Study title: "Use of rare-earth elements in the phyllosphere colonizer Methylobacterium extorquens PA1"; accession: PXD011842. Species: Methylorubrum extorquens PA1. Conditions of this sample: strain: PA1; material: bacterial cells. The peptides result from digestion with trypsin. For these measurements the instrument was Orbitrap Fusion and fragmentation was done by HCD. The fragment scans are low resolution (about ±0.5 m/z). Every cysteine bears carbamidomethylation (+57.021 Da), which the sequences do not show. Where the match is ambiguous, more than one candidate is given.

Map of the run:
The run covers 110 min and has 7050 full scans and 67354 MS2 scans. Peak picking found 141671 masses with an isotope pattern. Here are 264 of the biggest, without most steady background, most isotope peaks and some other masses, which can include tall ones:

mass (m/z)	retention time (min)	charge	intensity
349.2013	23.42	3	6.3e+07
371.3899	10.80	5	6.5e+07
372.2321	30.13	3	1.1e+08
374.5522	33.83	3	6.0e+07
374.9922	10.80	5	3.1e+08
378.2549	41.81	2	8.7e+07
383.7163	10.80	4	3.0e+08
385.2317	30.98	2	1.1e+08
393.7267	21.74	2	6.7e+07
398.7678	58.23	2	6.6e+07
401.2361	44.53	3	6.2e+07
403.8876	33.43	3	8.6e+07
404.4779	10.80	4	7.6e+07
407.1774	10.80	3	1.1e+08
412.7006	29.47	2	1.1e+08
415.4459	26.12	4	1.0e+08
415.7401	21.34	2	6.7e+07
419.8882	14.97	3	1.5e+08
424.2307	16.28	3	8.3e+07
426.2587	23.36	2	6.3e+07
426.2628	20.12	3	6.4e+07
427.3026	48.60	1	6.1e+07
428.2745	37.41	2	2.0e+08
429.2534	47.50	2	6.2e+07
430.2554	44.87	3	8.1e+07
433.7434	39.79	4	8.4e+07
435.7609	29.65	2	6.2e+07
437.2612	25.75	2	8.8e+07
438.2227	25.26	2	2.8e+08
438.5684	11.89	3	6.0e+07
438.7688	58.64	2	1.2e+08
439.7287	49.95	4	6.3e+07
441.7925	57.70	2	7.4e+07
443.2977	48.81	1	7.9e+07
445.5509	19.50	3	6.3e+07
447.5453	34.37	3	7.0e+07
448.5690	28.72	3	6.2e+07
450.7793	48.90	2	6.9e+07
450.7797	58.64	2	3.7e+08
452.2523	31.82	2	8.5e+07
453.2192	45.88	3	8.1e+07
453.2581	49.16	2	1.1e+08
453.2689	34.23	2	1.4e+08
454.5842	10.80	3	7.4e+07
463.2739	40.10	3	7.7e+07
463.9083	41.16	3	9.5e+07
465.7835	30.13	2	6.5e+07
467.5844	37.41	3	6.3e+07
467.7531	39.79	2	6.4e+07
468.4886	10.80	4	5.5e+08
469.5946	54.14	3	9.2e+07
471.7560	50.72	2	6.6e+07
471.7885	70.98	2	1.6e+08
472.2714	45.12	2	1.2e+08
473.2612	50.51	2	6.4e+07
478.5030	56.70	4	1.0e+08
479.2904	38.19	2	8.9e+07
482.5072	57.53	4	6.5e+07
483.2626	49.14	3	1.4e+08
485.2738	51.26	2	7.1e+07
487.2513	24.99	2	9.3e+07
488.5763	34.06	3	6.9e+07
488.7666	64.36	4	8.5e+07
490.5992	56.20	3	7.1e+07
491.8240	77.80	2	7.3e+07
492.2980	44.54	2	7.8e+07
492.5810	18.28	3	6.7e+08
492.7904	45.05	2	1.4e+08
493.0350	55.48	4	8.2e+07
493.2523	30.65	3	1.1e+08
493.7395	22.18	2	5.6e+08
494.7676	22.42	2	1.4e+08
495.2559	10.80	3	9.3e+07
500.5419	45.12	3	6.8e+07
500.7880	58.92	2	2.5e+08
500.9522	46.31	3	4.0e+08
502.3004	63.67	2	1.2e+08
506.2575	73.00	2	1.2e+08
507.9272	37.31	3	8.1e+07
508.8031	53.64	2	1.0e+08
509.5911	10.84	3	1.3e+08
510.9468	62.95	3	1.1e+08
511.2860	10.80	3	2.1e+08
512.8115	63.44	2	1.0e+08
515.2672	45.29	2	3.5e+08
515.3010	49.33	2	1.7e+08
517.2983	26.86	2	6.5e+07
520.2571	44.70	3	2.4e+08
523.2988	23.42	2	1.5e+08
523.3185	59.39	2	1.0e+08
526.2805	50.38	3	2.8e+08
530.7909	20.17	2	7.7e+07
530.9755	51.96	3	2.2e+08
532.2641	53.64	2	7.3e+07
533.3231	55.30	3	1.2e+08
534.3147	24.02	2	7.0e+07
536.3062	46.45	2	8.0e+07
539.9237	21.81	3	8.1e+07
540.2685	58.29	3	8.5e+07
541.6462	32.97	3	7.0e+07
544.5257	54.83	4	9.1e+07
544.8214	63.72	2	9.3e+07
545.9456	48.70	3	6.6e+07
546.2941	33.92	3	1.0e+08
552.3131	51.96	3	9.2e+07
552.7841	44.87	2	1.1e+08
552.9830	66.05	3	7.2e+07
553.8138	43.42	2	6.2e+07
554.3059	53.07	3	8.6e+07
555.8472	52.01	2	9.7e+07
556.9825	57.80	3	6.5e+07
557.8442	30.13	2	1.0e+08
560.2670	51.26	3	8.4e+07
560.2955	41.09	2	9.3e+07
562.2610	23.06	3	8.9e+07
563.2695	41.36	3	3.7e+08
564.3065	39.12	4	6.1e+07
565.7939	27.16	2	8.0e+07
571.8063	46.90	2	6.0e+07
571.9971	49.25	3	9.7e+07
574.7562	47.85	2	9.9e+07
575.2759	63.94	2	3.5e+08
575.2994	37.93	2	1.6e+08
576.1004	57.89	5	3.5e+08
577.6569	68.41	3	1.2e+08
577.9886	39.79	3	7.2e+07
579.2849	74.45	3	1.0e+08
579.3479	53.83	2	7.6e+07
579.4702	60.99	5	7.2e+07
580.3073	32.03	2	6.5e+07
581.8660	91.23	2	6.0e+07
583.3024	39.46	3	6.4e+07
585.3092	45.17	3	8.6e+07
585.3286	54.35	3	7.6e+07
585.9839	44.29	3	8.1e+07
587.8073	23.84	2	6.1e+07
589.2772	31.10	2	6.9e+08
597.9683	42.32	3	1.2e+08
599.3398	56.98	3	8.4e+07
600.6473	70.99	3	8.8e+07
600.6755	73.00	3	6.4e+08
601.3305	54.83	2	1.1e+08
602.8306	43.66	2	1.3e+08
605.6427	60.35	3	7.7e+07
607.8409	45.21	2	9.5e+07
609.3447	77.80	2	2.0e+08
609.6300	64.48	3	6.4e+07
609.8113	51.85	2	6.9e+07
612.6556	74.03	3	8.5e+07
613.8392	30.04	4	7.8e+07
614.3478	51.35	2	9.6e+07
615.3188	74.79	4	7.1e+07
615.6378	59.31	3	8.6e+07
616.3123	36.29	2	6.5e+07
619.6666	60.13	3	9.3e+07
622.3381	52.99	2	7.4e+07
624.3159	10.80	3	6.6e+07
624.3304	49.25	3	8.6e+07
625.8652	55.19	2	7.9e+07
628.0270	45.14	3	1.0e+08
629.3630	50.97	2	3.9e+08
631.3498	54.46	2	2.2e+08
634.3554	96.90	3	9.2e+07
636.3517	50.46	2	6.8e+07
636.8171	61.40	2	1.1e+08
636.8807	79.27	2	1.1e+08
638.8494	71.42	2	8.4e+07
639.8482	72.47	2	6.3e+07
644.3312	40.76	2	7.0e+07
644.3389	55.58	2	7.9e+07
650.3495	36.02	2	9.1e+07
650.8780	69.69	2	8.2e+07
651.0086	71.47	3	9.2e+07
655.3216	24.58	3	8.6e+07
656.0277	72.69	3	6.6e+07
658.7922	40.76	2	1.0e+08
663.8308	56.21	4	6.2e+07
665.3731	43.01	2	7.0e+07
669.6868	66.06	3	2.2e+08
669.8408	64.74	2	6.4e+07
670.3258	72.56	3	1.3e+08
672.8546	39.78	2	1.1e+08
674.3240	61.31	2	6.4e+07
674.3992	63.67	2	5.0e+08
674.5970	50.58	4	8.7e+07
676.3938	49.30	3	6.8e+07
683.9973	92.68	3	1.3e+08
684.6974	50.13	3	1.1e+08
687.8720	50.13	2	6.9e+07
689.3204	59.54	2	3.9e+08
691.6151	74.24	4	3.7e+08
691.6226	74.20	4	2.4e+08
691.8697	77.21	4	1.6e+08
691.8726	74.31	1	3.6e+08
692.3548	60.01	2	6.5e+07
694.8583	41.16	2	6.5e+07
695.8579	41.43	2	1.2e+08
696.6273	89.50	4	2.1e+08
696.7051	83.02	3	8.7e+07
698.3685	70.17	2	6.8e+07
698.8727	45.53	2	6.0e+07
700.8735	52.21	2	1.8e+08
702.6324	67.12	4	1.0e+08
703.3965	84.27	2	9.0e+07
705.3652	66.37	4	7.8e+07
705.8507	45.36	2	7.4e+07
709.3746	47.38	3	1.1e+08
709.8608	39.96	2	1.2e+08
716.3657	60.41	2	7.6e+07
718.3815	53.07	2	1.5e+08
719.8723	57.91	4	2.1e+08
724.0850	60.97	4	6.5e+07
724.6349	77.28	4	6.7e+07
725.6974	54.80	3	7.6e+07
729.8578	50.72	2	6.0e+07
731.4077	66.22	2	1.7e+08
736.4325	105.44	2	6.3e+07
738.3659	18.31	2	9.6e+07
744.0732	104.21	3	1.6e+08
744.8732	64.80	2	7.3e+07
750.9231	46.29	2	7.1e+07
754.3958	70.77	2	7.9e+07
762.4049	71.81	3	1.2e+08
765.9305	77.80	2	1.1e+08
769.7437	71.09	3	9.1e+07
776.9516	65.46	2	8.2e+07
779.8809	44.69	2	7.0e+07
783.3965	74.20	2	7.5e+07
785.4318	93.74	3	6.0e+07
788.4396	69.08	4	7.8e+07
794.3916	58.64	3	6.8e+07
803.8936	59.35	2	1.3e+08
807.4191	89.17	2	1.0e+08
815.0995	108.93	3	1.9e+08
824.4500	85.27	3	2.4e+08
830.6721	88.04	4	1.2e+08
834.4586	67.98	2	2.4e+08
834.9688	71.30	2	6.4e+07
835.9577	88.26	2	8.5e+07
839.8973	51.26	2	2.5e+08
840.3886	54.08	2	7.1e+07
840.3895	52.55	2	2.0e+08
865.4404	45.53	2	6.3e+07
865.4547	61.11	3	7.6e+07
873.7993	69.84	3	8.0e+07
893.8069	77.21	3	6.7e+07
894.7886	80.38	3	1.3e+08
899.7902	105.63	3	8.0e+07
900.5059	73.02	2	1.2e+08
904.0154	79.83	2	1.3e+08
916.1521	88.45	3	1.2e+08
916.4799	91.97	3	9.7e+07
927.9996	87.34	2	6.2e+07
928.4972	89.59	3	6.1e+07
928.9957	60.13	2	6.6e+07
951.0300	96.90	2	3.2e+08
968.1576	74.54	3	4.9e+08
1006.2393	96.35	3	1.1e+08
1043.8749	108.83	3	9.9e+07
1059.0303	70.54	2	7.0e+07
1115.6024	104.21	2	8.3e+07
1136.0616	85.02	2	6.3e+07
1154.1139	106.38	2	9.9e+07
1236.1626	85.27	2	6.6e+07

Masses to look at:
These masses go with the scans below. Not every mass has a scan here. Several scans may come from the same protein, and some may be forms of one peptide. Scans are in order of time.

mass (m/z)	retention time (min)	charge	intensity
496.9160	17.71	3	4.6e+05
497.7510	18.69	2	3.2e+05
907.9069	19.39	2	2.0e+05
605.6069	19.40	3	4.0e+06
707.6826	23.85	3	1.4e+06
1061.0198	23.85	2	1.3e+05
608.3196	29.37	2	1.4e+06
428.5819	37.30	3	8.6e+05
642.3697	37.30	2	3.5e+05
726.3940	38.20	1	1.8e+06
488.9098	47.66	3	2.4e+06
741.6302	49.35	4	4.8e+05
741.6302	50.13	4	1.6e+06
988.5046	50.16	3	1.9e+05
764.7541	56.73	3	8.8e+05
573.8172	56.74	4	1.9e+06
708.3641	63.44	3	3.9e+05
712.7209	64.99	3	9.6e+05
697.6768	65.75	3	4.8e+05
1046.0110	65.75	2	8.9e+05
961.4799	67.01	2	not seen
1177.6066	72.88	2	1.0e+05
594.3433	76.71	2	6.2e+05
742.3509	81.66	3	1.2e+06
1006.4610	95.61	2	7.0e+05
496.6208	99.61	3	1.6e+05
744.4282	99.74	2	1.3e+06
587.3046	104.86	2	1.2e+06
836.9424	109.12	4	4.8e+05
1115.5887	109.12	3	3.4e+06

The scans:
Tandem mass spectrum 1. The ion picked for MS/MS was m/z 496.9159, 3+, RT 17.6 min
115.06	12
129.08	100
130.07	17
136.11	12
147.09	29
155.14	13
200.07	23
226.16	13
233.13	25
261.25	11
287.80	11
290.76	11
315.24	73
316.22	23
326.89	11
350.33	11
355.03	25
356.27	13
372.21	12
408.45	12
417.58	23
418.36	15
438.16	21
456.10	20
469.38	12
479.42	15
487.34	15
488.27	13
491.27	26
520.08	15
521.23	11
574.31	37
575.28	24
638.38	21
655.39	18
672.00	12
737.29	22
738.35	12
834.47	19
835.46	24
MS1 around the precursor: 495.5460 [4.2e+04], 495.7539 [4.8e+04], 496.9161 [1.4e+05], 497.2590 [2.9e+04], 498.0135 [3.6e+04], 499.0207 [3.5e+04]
Interpretation: AKPGAETPYSGDPAK
Probability correct: 0.99
Protein: Multicopper oxidase (TK0001_3447, A0A2N9ARV6, Methylorubrum extorquens)
Matched peaks:
* 129.08 = y1-H2O
* 136.11 = imm Y
* 147.09 = y1
* 287.80 = y6^2
* 315.24 = y3
* 487.34 = y5
* 491.27 = precursor-H2O^3
* 574.31 = y6
* 655.39 = b7
* 672.00 = b14^2
* 737.29 = y7
* 738.35 = y7 M+1
* 834.47 = y8

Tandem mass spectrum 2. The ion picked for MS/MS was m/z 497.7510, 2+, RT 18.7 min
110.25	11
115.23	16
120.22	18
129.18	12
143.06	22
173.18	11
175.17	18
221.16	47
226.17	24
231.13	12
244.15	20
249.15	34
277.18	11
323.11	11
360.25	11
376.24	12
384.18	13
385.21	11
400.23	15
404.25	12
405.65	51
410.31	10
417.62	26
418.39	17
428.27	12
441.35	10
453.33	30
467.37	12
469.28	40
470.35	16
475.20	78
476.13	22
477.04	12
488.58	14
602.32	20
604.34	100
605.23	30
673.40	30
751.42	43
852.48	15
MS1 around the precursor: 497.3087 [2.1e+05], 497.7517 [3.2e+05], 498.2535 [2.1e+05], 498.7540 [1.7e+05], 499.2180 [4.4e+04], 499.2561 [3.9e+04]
Interpretation: AATFEAQTR
Probability correct: 0.99
Protein: TerB family tellurite resistance protein (BK022_11495, A0A1S1P9C1, Methylorubrum extorquens)
Matched peaks:
* 115.23 = a2
* 120.22 = imm F
* 143.06 = b2
* 175.17 = y1
* 226.17 = b3-H2O
* 244.15 = b3
* 376.24 = y6^2
* 404.25 = y3
* 475.20 = y4
* 476.13 = y4 M+1
* 604.34 = y5
* 605.23 = y5 M+1
* 751.42 = y6
* 852.48 = y7

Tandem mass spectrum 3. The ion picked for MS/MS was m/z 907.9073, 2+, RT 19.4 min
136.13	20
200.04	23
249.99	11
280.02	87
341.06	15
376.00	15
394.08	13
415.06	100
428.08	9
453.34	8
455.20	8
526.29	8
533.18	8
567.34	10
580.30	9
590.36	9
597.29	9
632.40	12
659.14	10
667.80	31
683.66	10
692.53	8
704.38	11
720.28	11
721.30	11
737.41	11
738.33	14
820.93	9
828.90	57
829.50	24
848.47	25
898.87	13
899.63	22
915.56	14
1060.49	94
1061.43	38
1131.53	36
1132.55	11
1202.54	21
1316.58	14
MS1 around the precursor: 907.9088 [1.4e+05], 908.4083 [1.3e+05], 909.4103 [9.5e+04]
Interpretation: GTPDQNAAPDGSHASYAR
Probability correct: 0.99
Protein: Acetyltransferase component of pyruvate dehydrogenase complex (Mchl_3017, B7KRB9, Methylorubrum extorquens)
Matched peaks:
* 136.13 = imm Y
* 567.34 = y5
* 659.14 = y13^2
* 704.38 = y6
* 737.41 = b8-H2O
* 738.33 = b8-NH3
* 820.93 = b17^2
* 828.90 = y16^2
* 848.47 = y8
* 898.87 = precursor-H2O^2
* 1060.49 = y10
* 1061.43 = y10 M+1
* 1131.53 = y11
* 1132.55 = y11 M+1
* 1202.54 = y12
* 1316.58 = y13

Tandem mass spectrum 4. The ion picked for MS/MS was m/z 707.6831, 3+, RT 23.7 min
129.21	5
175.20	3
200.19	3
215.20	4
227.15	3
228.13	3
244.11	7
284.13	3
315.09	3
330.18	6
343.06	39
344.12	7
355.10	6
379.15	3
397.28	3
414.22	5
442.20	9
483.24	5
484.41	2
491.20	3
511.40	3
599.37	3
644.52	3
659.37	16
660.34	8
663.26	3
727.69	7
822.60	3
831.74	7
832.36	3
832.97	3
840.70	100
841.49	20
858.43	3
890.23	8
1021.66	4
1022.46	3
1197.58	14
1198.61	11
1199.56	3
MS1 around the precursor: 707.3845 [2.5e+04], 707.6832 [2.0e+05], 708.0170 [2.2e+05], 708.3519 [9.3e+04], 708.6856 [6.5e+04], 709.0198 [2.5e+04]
Interpretation: VDQVPEGAKPNGAAQPAGSGDR
Probability correct: 0.99
Protein: Acetyltransferase component of pyruvate dehydrogenase complex (Mchl_3017, B7KRB9, Methylorubrum extorquens)
Matched peaks:
* 175.20 = y1
* 215.20 = b2
* 315.09 = a3
* 343.06 = b3
* 414.22 = a4
* 442.20 = b4
* 491.20 = y5
* 599.37 = y13^2
* 659.37 = y7
* 660.34 = y7 M+1
* 663.26 = y14^2
* 840.70 = y18^2
* 858.43 = y9
* 890.23 = y19^2
* 1021.66 = b10
* 1197.58 = y13
* 1198.61 = y13 M+1

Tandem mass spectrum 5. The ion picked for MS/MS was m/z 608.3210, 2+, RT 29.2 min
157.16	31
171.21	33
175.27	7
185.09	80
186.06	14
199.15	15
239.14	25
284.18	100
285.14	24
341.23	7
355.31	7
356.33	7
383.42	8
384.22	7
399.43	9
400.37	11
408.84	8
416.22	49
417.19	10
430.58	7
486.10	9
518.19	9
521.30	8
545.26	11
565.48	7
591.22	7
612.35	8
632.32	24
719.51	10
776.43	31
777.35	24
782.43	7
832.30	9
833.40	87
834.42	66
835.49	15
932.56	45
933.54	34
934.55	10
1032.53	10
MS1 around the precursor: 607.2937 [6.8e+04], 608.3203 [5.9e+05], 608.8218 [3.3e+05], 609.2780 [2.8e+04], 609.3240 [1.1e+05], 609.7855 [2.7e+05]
Interpretation: ALVVGGSSEPSGR
Probability correct: 0.99
Protein: Multicopper oxidase (TK0001_3447, A0A2N9ARV6, Methylorubrum extorquens)
Matched peaks:
* 157.16 = a2
* 175.27 = y1
* 185.09 = b2
* 284.18 = b3
* 355.31 = a4
* 383.42 = b4
* 416.22 = y4
* 417.19 = y4 M+1
* 545.26 = y5
* 632.32 = y6
* 719.51 = y7
* 776.43 = y8
* 782.43 = b9-H2O
* 833.40 = y9
* 932.56 = y10
* 933.54 = y10 M+1

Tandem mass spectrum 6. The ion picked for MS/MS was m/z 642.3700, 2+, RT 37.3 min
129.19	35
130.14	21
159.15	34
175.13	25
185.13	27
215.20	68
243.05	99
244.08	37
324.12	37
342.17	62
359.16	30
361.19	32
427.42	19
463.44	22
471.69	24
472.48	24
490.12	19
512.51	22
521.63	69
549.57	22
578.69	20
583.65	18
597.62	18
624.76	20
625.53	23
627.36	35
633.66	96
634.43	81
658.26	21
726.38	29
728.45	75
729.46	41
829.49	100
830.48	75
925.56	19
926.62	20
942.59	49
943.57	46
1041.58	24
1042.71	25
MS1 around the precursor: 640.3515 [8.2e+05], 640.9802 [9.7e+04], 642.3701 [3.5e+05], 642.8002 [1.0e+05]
Interpretation: ELVLTGGVRPDK
Probability correct: 0.90
Protein: Multicopper oxidase (TK0001_3447, A0A2N9ARV6, Methylorubrum extorquens)
Matched peaks:
* 129.19 = y1-H2O
* 215.20 = a2
* 243.05 = b2
* 324.12 = b3-H2O
* 342.17 = b3
* 359.16 = y3
* 427.42 = a4
* 471.69 = y9^2
* 521.63 = y10^2
* 633.66 = precursor-H2O^2
* 728.45 = y7
* 729.46 = y7 M+1
* 829.49 = y8
* 925.56 = b9
* 942.59 = y9
* 1041.58 = y10

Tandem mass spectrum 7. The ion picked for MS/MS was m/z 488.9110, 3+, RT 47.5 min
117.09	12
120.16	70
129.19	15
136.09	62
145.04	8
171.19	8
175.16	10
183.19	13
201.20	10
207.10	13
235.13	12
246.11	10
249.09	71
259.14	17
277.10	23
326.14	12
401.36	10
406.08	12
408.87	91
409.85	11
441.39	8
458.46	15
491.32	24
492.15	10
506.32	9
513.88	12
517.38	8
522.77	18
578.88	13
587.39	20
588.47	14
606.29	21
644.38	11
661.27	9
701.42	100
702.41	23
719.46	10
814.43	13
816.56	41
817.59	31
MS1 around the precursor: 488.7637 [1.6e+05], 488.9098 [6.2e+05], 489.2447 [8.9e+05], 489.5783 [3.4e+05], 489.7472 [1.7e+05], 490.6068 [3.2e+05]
Interpretation: GSFEEVPLDGMRK
Probability correct: 0.99
Protein: Acetyltransferase component of pyruvate dehydrogenase complex (Mchl_3017, B7KRB9, Methylorubrum extorquens)
Matched peaks:
* 117.09 = a2
* 120.16 = imm F
* 129.19 = y1-H2O
* 145.04 = b2
* 408.87 = y7^2
* 441.39 = y11^3
* 458.46 = y8^2
* 491.32 = y4
* 492.15 = y4 M+1
* 522.77 = y9^2
* 587.39 = y10^2
* 606.29 = y5
* 661.27 = y11^2
* 719.46 = y6
* 816.56 = y7

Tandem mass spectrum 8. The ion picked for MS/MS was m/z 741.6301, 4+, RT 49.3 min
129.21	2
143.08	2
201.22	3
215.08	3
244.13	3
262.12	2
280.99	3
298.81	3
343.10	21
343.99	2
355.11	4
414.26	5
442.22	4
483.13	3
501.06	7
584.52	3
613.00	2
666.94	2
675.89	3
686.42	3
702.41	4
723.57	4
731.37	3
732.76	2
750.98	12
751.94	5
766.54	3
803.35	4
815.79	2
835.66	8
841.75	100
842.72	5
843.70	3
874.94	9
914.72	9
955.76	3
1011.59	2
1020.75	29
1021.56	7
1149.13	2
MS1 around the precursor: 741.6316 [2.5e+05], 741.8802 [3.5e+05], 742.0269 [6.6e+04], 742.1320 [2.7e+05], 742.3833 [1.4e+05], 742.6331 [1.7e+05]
Compared with scan 4, the neutral mass is about 842.46 Da heavier. Shared peaks include that scan's b2, b3 and b4. Shifted by that mass, divided by the ion's charge: that scan's y13^2 to 1020.75 (y21^2 here).
Interpretation: VDQVPEGAKPN(deam)GAAQPAGSGDRVFASPLAR
Probability correct: 0.75
Other contenders: VDQVPEGAKPNGAAQ(deam)PAGSGDRVFASPLAR - 0.10
Protein: Acetyltransferase component of pyruvate dehydrogenase complex (Mchl_3017, B7KRB9, Methylorubrum extorquens), if the peptide is right
Matched peaks for the leading candidate:
* 215.08 = b2
* 343.10 = b3
* 414.26 = a4
* 442.22 = b4
* 666.94 = y13^2
* 750.98 = y15^2
* 835.66 = y26-H2O^3 or b18-H2O^2
* 841.75 = y26^3
* 874.94 = y27^3
* 914.72 = y19^2
* 1011.59 = y21-H2O^2
* 1020.75 = y21^2

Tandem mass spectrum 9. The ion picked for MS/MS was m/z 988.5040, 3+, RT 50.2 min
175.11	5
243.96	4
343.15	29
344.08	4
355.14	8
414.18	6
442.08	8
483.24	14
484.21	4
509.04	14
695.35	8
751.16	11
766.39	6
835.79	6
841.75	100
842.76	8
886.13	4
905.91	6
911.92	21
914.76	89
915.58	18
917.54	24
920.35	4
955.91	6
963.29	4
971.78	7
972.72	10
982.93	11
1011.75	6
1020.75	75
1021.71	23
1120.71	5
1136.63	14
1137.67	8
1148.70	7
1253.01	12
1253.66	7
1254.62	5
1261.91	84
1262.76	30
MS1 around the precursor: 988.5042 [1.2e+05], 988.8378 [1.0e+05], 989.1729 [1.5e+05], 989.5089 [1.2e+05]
Relative to scan 4, this peptide measures about 842.46 Da heavier. Recurring here: scan 4's b3, b4 and y1. Shifted by that mass, divided by the ion's charge: that scan's y13^2 to 1020.75 (y21^2 here), y18^2 to 1261.91 (y26^2 here).
Interpretation: VDQVPEGAKPN(deam)GAAQPAGSGDRVFASPLAR
Probability correct: 0.85
Protein: Acetyltransferase component of pyruvate dehydrogenase complex (Mchl_3017, B7KRB9, Methylorubrum extorquens)
Matched peaks:
* 175.11 = y1
* 343.15 = b3
* 414.18 = a4
* 442.08 = b4
* 509.04 = y9^2
* 751.16 = y15^2
* 766.39 = y24^3
* 841.75 = y26^3
* 886.13 = y18^2
* 914.76 = y19^2
* 982.93 = precursor-H2O^3
* 1011.75 = y21-H2O^2
* 1020.75 = y21^2
* 1136.63 = b11
* 1137.67 = b11 M+1
* 1148.70 = y24^2
* 1253.01 = y26-H2O^2 or y26-NH3^2
* 1261.91 = y26^2

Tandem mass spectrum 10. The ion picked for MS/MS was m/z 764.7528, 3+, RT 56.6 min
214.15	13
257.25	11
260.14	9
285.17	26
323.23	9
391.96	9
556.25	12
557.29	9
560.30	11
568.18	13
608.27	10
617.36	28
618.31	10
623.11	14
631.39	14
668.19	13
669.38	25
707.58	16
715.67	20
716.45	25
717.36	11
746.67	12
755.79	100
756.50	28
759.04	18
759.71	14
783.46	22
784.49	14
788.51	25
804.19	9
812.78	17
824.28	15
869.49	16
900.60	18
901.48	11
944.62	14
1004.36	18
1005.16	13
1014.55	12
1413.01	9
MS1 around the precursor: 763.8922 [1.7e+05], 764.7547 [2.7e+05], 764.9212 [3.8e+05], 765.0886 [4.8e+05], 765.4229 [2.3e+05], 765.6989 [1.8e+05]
Interpretation: HFTAVINPPQSSILAVGAGEKR
Probability correct: 0.90
Protein: Acetyltransferase component of pyruvate dehydrogenase complex (Mchl_3017, B7KRB9, Methylorubrum extorquens)
Matched peaks:
* 257.25 = a2
* 285.17 = b2
* 556.25 = b5
* 560.30 = y5
* 617.36 = y6
* 618.31 = y6 M+1
* 631.39 = b12-H2O^2
* 669.38 = b6
* 716.45 = y7
* 717.36 = y7 M+1
* 746.67 = y15-H2O^2
* 755.79 = y15^2
* 759.04 = precursor-H2O^3
* 783.46 = b7
* 784.49 = b7 M+1
* 812.78 = y16^2
* 900.60 = y9
* 901.48 = y9 M+1

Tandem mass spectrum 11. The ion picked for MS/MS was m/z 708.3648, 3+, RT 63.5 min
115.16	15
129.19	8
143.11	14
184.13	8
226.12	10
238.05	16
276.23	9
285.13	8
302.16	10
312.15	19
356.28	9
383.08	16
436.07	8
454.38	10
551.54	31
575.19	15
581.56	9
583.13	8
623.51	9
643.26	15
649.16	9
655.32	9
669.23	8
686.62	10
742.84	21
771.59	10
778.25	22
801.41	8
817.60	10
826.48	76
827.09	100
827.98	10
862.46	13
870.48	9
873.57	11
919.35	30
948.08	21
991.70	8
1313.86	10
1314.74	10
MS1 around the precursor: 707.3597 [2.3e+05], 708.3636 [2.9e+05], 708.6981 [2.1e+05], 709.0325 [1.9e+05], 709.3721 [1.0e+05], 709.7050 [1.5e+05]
Interpretation: AASGGGAPAGLSLDQVKGFYEK
Probability correct: 0.90
Protein: Acetyltransferase component of pyruvate dehydrogenase complex (Mchl_3017, B7KRB9, Methylorubrum extorquens)
Matched peaks:
* 115.16 = a2
* 129.19 = y1-H2O
* 143.11 = b2
* 276.23 = y2
* 436.07 = y7^2
* 454.38 = b7-H2O
* 551.54 = y15^3
* 575.19 = y16^3
* 643.26 = y5
* 742.84 = y13^2
* 771.59 = y6
* 778.25 = y14^2
* 817.60 = y15-H2O^2
* 826.48 = y15^2
* 870.48 = y7
* 919.35 = y18^2
* 1313.86 = y11
* 1314.74 = y11 M+1

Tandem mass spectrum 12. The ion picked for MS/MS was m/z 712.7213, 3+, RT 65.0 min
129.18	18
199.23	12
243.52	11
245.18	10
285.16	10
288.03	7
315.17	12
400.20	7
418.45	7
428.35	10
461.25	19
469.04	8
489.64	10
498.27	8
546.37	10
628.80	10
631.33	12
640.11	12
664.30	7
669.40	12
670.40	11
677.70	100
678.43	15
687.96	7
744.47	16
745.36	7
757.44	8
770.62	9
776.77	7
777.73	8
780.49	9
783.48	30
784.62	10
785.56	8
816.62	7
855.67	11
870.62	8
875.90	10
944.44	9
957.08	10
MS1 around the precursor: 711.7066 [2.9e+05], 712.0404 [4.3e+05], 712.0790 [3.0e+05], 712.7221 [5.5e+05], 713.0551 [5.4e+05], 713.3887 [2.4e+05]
Relative to scan 10, this peptide measures about 156.09 Da lighter. The peaks in common include that scan's b2, b6 and b7. Shifted by that mass, divided by the ion's charge: that scan's y6 to 461.25 (y5 here), y9 to 744.47 (y8 here), y15^2 to 677.70 (y14^2 here).
Interpretation: HFTAVINPPQSSILAVGAGEK
Probability correct: 0.99
Protein: Acetyltransferase component of pyruvate dehydrogenase complex (Mchl_3017, B7KRB9, Methylorubrum extorquens)
Matched peaks:
* 129.18 = y1-H2O
* 285.16 = b2
* 315.17 = y3-H2O
* 461.25 = y5
* 628.80 = y13^2
* 631.33 = y7
* 669.40 = b6
* 677.70 = y14^2
* 687.96 = b13-H2O^2
* 744.47 = y8
* 745.36 = y8 M+1
* 783.48 = b7
* 784.62 = b7 M+1
* 875.90 = y18^2
* 944.44 = y10

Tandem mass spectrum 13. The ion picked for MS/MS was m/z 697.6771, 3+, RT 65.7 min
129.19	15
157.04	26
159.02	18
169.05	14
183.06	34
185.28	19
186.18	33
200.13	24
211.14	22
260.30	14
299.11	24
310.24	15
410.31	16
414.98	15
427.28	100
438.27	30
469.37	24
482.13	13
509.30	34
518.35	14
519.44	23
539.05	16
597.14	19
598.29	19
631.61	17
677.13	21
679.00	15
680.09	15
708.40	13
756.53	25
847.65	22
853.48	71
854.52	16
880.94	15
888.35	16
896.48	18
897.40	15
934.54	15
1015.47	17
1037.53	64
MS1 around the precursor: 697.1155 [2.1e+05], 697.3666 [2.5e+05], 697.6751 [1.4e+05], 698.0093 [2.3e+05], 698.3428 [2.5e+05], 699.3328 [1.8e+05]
Interpretation: AQPIVQASSGDPSPSAEFFR
Probability correct: 0.90
Protein: Uncharacterized protein (KEC54_04380, A0AAX3WH19, Methylorubrum extorquens)
Matched peaks:
* 183.06 = b2-NH3
* 200.13 = b2
* 410.31 = b4
* 427.28 = y7^2
* 469.37 = y3
* 509.30 = b5
* 598.29 = y4
* 708.40 = b7
* 756.53 = y6
* 853.48 = y7
* 1037.53 = y9

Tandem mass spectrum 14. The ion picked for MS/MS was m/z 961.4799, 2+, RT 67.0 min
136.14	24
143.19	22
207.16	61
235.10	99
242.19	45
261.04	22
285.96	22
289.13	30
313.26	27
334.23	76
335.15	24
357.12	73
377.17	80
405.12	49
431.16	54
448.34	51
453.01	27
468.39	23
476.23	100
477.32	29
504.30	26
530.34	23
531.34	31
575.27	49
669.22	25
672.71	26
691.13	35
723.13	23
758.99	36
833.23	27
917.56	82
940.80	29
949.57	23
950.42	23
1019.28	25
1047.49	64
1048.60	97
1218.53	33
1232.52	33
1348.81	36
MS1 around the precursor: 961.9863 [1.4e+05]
Interpretation: AYVAAVDGQPTDTFEPLK
Probability correct: 0.99
Protein: Multicopper oxidase (TK0001_3447, A0A2N9ARV6, Methylorubrum extorquens)
Matched peaks:
* 136.14 = imm Y
* 207.16 = a2
* 235.10 = b2
* 242.19 = y2-H2O
* 334.23 = b3
* 357.12 = y3
* 377.17 = a4
* 405.12 = b4
* 476.23 = b5
* 477.32 = b5 M+1
* 575.27 = b6
* 950.42 = y8
* 1047.49 = y9
* 1232.52 = y11

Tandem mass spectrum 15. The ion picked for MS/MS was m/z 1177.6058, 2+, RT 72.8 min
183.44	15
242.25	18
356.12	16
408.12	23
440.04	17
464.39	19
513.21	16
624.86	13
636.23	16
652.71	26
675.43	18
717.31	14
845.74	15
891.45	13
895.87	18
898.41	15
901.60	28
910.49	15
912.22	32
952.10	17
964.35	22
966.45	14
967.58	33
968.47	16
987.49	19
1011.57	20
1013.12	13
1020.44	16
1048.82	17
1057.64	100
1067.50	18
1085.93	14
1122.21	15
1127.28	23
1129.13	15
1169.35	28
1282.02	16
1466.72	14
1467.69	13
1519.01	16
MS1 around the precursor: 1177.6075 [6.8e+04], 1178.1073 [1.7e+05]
Interpretation: LKPEEYQGGVTSVSNLGMFGIK
Probability correct: 0.60
Protein: Acetyltransferase component of pyruvate dehydrogenase complex (Mchl_3017, B7KRB9, Methylorubrum extorquens), if the peptide is right
Matched peaks:
* 242.25 = b2
* 464.39 = y4
* 966.45 = y9
* 1466.72 = y15
* 1467.69 = y15 M+1

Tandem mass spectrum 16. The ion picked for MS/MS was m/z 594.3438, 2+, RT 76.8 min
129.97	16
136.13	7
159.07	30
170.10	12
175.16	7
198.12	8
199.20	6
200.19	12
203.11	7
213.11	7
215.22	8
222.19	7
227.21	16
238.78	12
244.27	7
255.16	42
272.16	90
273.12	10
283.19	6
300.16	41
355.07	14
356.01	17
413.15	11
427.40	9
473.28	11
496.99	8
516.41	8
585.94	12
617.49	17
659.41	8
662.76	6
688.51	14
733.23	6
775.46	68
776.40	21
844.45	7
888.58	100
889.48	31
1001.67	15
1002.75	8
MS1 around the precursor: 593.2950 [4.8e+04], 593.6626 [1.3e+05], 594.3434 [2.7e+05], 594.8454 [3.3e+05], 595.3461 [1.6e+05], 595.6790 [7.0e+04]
Interpretation: WLLSATVLER
Probability correct: 0.99
Protein: Multicopper oxidase (TK0001_3447, A0A2N9ARV6, Methylorubrum extorquens)
Matched peaks:
* 175.16 = y1
* 272.16 = a2
* 283.19 = b2-NH3
* 300.16 = b2
* 516.41 = y4
* 617.49 = y5
* 688.51 = y6
* 775.46 = y7
* 776.40 = y7 M+1
* 888.58 = y8
* 889.48 = y8 M+1
* 1001.67 = y9
* 1002.75 = y9 M+1

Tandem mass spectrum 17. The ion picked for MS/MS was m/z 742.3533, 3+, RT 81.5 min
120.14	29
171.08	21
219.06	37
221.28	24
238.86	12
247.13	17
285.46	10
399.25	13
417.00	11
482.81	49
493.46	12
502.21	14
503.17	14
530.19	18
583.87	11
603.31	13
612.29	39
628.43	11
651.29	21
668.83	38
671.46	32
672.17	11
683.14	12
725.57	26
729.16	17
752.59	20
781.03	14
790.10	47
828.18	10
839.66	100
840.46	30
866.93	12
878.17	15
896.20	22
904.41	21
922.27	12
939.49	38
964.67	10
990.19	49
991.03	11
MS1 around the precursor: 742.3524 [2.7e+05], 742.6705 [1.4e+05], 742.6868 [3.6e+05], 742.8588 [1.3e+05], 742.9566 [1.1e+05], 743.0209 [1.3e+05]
Interpretation: DMTSLVELIGSDGSSSEERGR
Probability correct: 0.99
Protein: TerB family tellurite resistance protein (BK022_11495, A0A1S1P9C1, Methylorubrum extorquens)
Matched peaks:
* 219.06 = a2
* 247.13 = b2
* 417.00 = b4-H2O
* 482.81 = y9^2
* 530.19 = b5-H2O or b10^2
* 583.87 = y11^2
* 603.31 = y12-H2O^2
* 612.29 = y12^2
* 668.83 = y13^2
* 725.57 = y14^2
* 790.10 = y15^2
* 839.66 = y16^2
* 896.20 = y17^2
* 939.49 = y18^2
* 964.67 = y9
* 990.19 = y19^2

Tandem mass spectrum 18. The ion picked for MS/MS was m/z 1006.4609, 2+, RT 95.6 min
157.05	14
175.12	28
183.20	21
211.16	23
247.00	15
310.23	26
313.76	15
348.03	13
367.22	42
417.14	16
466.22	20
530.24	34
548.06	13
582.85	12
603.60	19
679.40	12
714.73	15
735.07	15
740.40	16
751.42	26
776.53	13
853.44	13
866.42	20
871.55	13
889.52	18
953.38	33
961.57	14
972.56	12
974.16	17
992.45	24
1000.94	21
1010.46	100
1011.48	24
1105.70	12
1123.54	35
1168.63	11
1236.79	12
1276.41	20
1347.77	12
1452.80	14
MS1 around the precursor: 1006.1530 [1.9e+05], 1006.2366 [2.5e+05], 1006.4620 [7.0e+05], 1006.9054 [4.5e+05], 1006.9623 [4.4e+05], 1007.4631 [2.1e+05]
Interpretation: DMTSLVELIGSDGSSSEER
Probability correct: 0.99
Protein: TerB family tellurite resistance protein (BK022_11495, A0A1S1P9C1, Methylorubrum extorquens)
Matched peaks:
* 175.12 = y1
* 247.00 = b2
* 348.03 = b3
* 417.14 = b4-H2O
* 530.24 = b5-H2O
* 751.42 = y7
* 776.53 = b7
* 866.42 = y8
* 871.55 = b8-H2O
* 889.52 = b8
* 953.38 = y9
* 992.45 = y10-H2O
* 1010.46 = y10
* 1011.48 = y10 M+1
* 1123.54 = y11
* 1236.79 = y12

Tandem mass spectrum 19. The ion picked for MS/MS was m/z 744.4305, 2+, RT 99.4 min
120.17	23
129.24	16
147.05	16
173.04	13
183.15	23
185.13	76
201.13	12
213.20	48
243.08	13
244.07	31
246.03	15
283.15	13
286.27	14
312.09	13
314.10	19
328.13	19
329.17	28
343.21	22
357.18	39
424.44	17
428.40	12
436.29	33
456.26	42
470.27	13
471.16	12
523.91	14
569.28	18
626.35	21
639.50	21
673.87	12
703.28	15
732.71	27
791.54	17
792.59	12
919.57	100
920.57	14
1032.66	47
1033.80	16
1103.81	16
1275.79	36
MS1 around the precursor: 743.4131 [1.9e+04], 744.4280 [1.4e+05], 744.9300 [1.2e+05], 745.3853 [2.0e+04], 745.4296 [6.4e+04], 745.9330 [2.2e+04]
Interpretation: VLDGALGAELIAAFK
Probability correct: 0.99
Protein: Acetyltransferase component of pyruvate dehydrogenase complex (Mchl_3017, B7KRB9, Methylorubrum extorquens)
Matched peaks:
* 120.17 = imm F
* 147.05 = y1
* 185.13 = a2
* 213.20 = b2
* 328.13 = b3
* 357.18 = a4
* 436.29 = y4
* 456.26 = b5
* 569.28 = b6
* 626.35 = b7
* 791.54 = y7
* 919.57 = y9
* 920.57 = y9 M+1
* 1032.66 = y10
* 1033.80 = y10 M+1
* 1103.81 = y11
* 1275.79 = y13

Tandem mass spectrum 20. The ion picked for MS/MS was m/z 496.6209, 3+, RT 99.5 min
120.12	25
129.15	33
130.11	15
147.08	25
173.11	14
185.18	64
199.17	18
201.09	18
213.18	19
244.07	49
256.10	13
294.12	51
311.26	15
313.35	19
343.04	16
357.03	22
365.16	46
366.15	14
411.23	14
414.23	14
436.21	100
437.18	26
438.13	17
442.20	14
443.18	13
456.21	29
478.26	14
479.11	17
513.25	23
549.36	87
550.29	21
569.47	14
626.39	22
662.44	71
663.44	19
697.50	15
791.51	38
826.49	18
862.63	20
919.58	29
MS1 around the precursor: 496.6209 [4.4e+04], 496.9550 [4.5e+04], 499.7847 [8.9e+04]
Same neutral mass as scan 19, in a different charge state and at about the same time. Recurring here: that scan's b2, b5, b6, b7, y1, y4, y7 and y9.
Interpretation: VLDGALGAELIAAFK
Probability correct: 0.99
Protein: Acetyltransferase component of pyruvate dehydrogenase complex (Mchl_3017, B7KRB9, Methylorubrum extorquens)
Matched peaks:
* 120.12 = imm F
* 129.15 = y1-H2O
* 147.08 = y1
* 185.18 = a2
* 213.18 = b2
* 294.12 = y2
* 365.16 = y3
* 366.15 = y3 M+1
* 436.21 = y4
* 437.18 = y4 M+1
* 456.21 = b5
* 549.36 = y5
* 550.29 = y5 M+1
* 569.47 = b6
* 626.39 = b7
* 662.44 = y6
* 663.44 = y6 M+1
* 697.50 = b8
* 791.51 = y7
* 826.49 = b9
* 862.63 = y8
* 919.58 = y9

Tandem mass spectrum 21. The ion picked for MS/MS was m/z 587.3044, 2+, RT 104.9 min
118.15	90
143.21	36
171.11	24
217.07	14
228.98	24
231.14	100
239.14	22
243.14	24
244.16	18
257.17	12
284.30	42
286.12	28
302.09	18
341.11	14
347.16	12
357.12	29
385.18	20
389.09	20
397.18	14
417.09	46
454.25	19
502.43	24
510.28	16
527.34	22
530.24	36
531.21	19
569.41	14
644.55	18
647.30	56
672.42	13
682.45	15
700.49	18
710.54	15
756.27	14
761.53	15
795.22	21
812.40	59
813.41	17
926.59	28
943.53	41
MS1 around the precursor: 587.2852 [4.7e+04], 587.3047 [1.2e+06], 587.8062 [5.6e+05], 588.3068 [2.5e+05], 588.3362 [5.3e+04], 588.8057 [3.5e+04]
Interpretation: GLIENPMGMLV
Probability correct: 0.99
Protein: Acetyltransferase component of pyruvate dehydrogenase complex (Mchl_3017, B7KRB9, Methylorubrum extorquens)
Matched peaks:
* 118.15 = y1
* 143.21 = a2
* 171.11 = b2
* 231.14 = y2
* 284.30 = b3
* 385.18 = a4
* 510.28 = b5-NH3
* 527.34 = b5
* 647.30 = y6
* 761.53 = y7
* 812.40 = b8
* 813.41 = b8 M+1
* 943.53 = b9

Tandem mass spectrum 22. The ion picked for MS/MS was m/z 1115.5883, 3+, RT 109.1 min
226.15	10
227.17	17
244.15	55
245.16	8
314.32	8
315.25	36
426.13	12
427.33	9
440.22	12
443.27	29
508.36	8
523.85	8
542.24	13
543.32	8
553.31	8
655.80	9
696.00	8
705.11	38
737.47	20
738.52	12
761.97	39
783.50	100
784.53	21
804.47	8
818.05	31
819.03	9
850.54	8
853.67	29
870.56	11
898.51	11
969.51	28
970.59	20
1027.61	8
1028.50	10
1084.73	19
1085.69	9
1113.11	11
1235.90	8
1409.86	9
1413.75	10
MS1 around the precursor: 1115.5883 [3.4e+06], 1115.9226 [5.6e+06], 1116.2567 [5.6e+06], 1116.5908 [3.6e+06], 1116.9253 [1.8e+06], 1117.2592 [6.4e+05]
Interpretation: ILVAEGTADVPVNELIALIAEEGEDPGSVQAPK
Probability correct: 0.90
Protein: Acetyltransferase component of pyruvate dehydrogenase complex (Mchl_3017, B7KRB9, Methylorubrum extorquens)
Matched peaks:
* 226.15 = y2-H2O
* 227.17 = b2
* 244.15 = y2
* 315.25 = y3
* 426.13 = y4-NH3
* 443.27 = y4
* 508.36 = b5-H2O
* 542.24 = y5
* 705.11 = b14^2
* 737.47 = b8-H2O
* 738.52 = b8-H2O M+1
* 783.50 = y8
* 784.53 = y8 M+1
* 818.05 = b16^2
* 853.67 = b17^2
* 870.56 = b9
* 898.51 = y9
* 969.51 = b10
* 970.59 = b10 M+1
* 1027.61 = y10
* 1084.73 = y11
* 1085.69 = y11 M+1
* 1413.75 = y14

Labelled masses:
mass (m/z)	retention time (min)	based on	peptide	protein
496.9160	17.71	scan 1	AKPGAETPYSGDPAK	Multicopper oxidase (A0A2N9ARV6)
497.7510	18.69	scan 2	AATFEAQTR	TerB family tellurite resistance protein (A0A1S1P9C1)
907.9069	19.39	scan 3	GTPDQNAAPDGSHASYAR	Acetyltransferase component of pyruvate dehydrogenase complex (B7KRB9)
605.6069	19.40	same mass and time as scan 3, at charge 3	GTPDQNAAPDGSHASYAR	Acetyltransferase component of pyruvate dehydrogenase complex (B7KRB9)
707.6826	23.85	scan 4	VDQVPEGAKPNGAAQPAGSGDR	Acetyltransferase component of pyruvate dehydrogenase complex (B7KRB9)
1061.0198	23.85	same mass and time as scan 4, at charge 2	VDQVPEGAKPNGAAQPAGSGDR	Acetyltransferase component of pyruvate dehydrogenase complex (B7KRB9)
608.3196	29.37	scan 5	ALVVGGSSEPSGR	Multicopper oxidase (A0A2N9ARV6)
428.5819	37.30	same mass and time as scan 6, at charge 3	ELVLTGGVRPDK	Multicopper oxidase (A0A2N9ARV6)
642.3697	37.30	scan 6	ELVLTGGVRPDK	Multicopper oxidase (A0A2N9ARV6)
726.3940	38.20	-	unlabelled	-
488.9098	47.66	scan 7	GSFEEVPLDGMRK	Acetyltransferase component of pyruvate dehydrogenase complex (B7KRB9)
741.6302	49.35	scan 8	VDQVPEGAKPN(deam)GAAQPAGSGDRVFASPLAR (uncertain)	Acetyltransferase component of pyruvate dehydrogenase complex (B7KRB9), if the peptide is right
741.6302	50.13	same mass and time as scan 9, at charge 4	VDQVPEGAKPN(deam)GAAQPAGSGDRVFASPLAR	Acetyltransferase component of pyruvate dehydrogenase complex (B7KRB9)
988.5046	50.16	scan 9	VDQVPEGAKPN(deam)GAAQPAGSGDRVFASPLAR	Acetyltransferase component of pyruvate dehydrogenase complex (B7KRB9)
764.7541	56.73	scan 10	HFTAVINPPQSSILAVGAGEKR	Acetyltransferase component of pyruvate dehydrogenase complex (B7KRB9)
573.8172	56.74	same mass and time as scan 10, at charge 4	HFTAVINPPQSSILAVGAGEKR	Acetyltransferase component of pyruvate dehydrogenase complex (B7KRB9)
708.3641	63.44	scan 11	AASGGGAPAGLSLDQVKGFYEK	Acetyltransferase component of pyruvate dehydrogenase complex (B7KRB9)
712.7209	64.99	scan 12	HFTAVINPPQSSILAVGAGEK	Acetyltransferase component of pyruvate dehydrogenase complex (B7KRB9)
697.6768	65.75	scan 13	AQPIVQASSGDPSPSAEFFR	Uncharacterized protein (A0AAX3WH19)
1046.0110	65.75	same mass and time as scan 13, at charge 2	AQPIVQASSGDPSPSAEFFR	Uncharacterized protein (A0AAX3WH19)
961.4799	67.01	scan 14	AYVAAVDGQPTDTFEPLK	Multicopper oxidase (A0A2N9ARV6)
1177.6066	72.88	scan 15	LKPEEYQGGVTSVSNLGMFGIK (uncertain)	Acetyltransferase component of pyruvate dehydrogenase complex (B7KRB9), if the peptide is right
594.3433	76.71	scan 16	WLLSATVLER	Multicopper oxidase (A0A2N9ARV6)
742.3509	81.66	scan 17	DMTSLVELIGSDGSSSEERGR	TerB family tellurite resistance protein (A0A1S1P9C1)
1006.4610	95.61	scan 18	DMTSLVELIGSDGSSSEER	TerB family tellurite resistance protein (A0A1S1P9C1)
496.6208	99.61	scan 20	VLDGALGAELIAAFK	Acetyltransferase component of pyruvate dehydrogenase complex (B7KRB9)
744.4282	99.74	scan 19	VLDGALGAELIAAFK	Acetyltransferase component of pyruvate dehydrogenase complex (B7KRB9)
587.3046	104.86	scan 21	GLIENPMGMLV	Acetyltransferase component of pyruvate dehydrogenase complex (B7KRB9)
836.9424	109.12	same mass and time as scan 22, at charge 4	ILVAEGTADVPVNELIALIAEEGEDPGSVQAPK	Acetyltransferase component of pyruvate dehydrogenase complex (B7KRB9)
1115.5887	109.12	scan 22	ILVAEGTADVPVNELIALIAEEGEDPGSVQAPK	Acetyltransferase component of pyruvate dehydrogenase complex (B7KRB9)

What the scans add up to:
- Scans 1, 5, 6, 14 and 16: 5 peptides of Multicopper oxidase (TK0001_3447, A0A2N9ARV6, Methylorubrum extorquens). These scans cover residues 147-159, 254-271, 348-374 and 458-467 of its 479 residues.
- Scans 2, 17 and 18: 3 peptides of TerB family tellurite resistance protein (BK022_11495, A0A1S1P9C1, Methylorubrum extorquens). These scans cover residues 78-107 of its 158 residues.
- Scans 3, 4, 7, 9, 10, 11, 12, 19, 20, 21 and 22: 10 peptides of Acetyltransferase component of pyruvate dehydrogenase complex (Mchl_3017, B7KRB9, Methylorubrum extorquens). These scans cover residues 59-91, 105-152, 215-249, 400-421 and 445-470 of its 470 residues. Scans 8 and 15 may belong here too.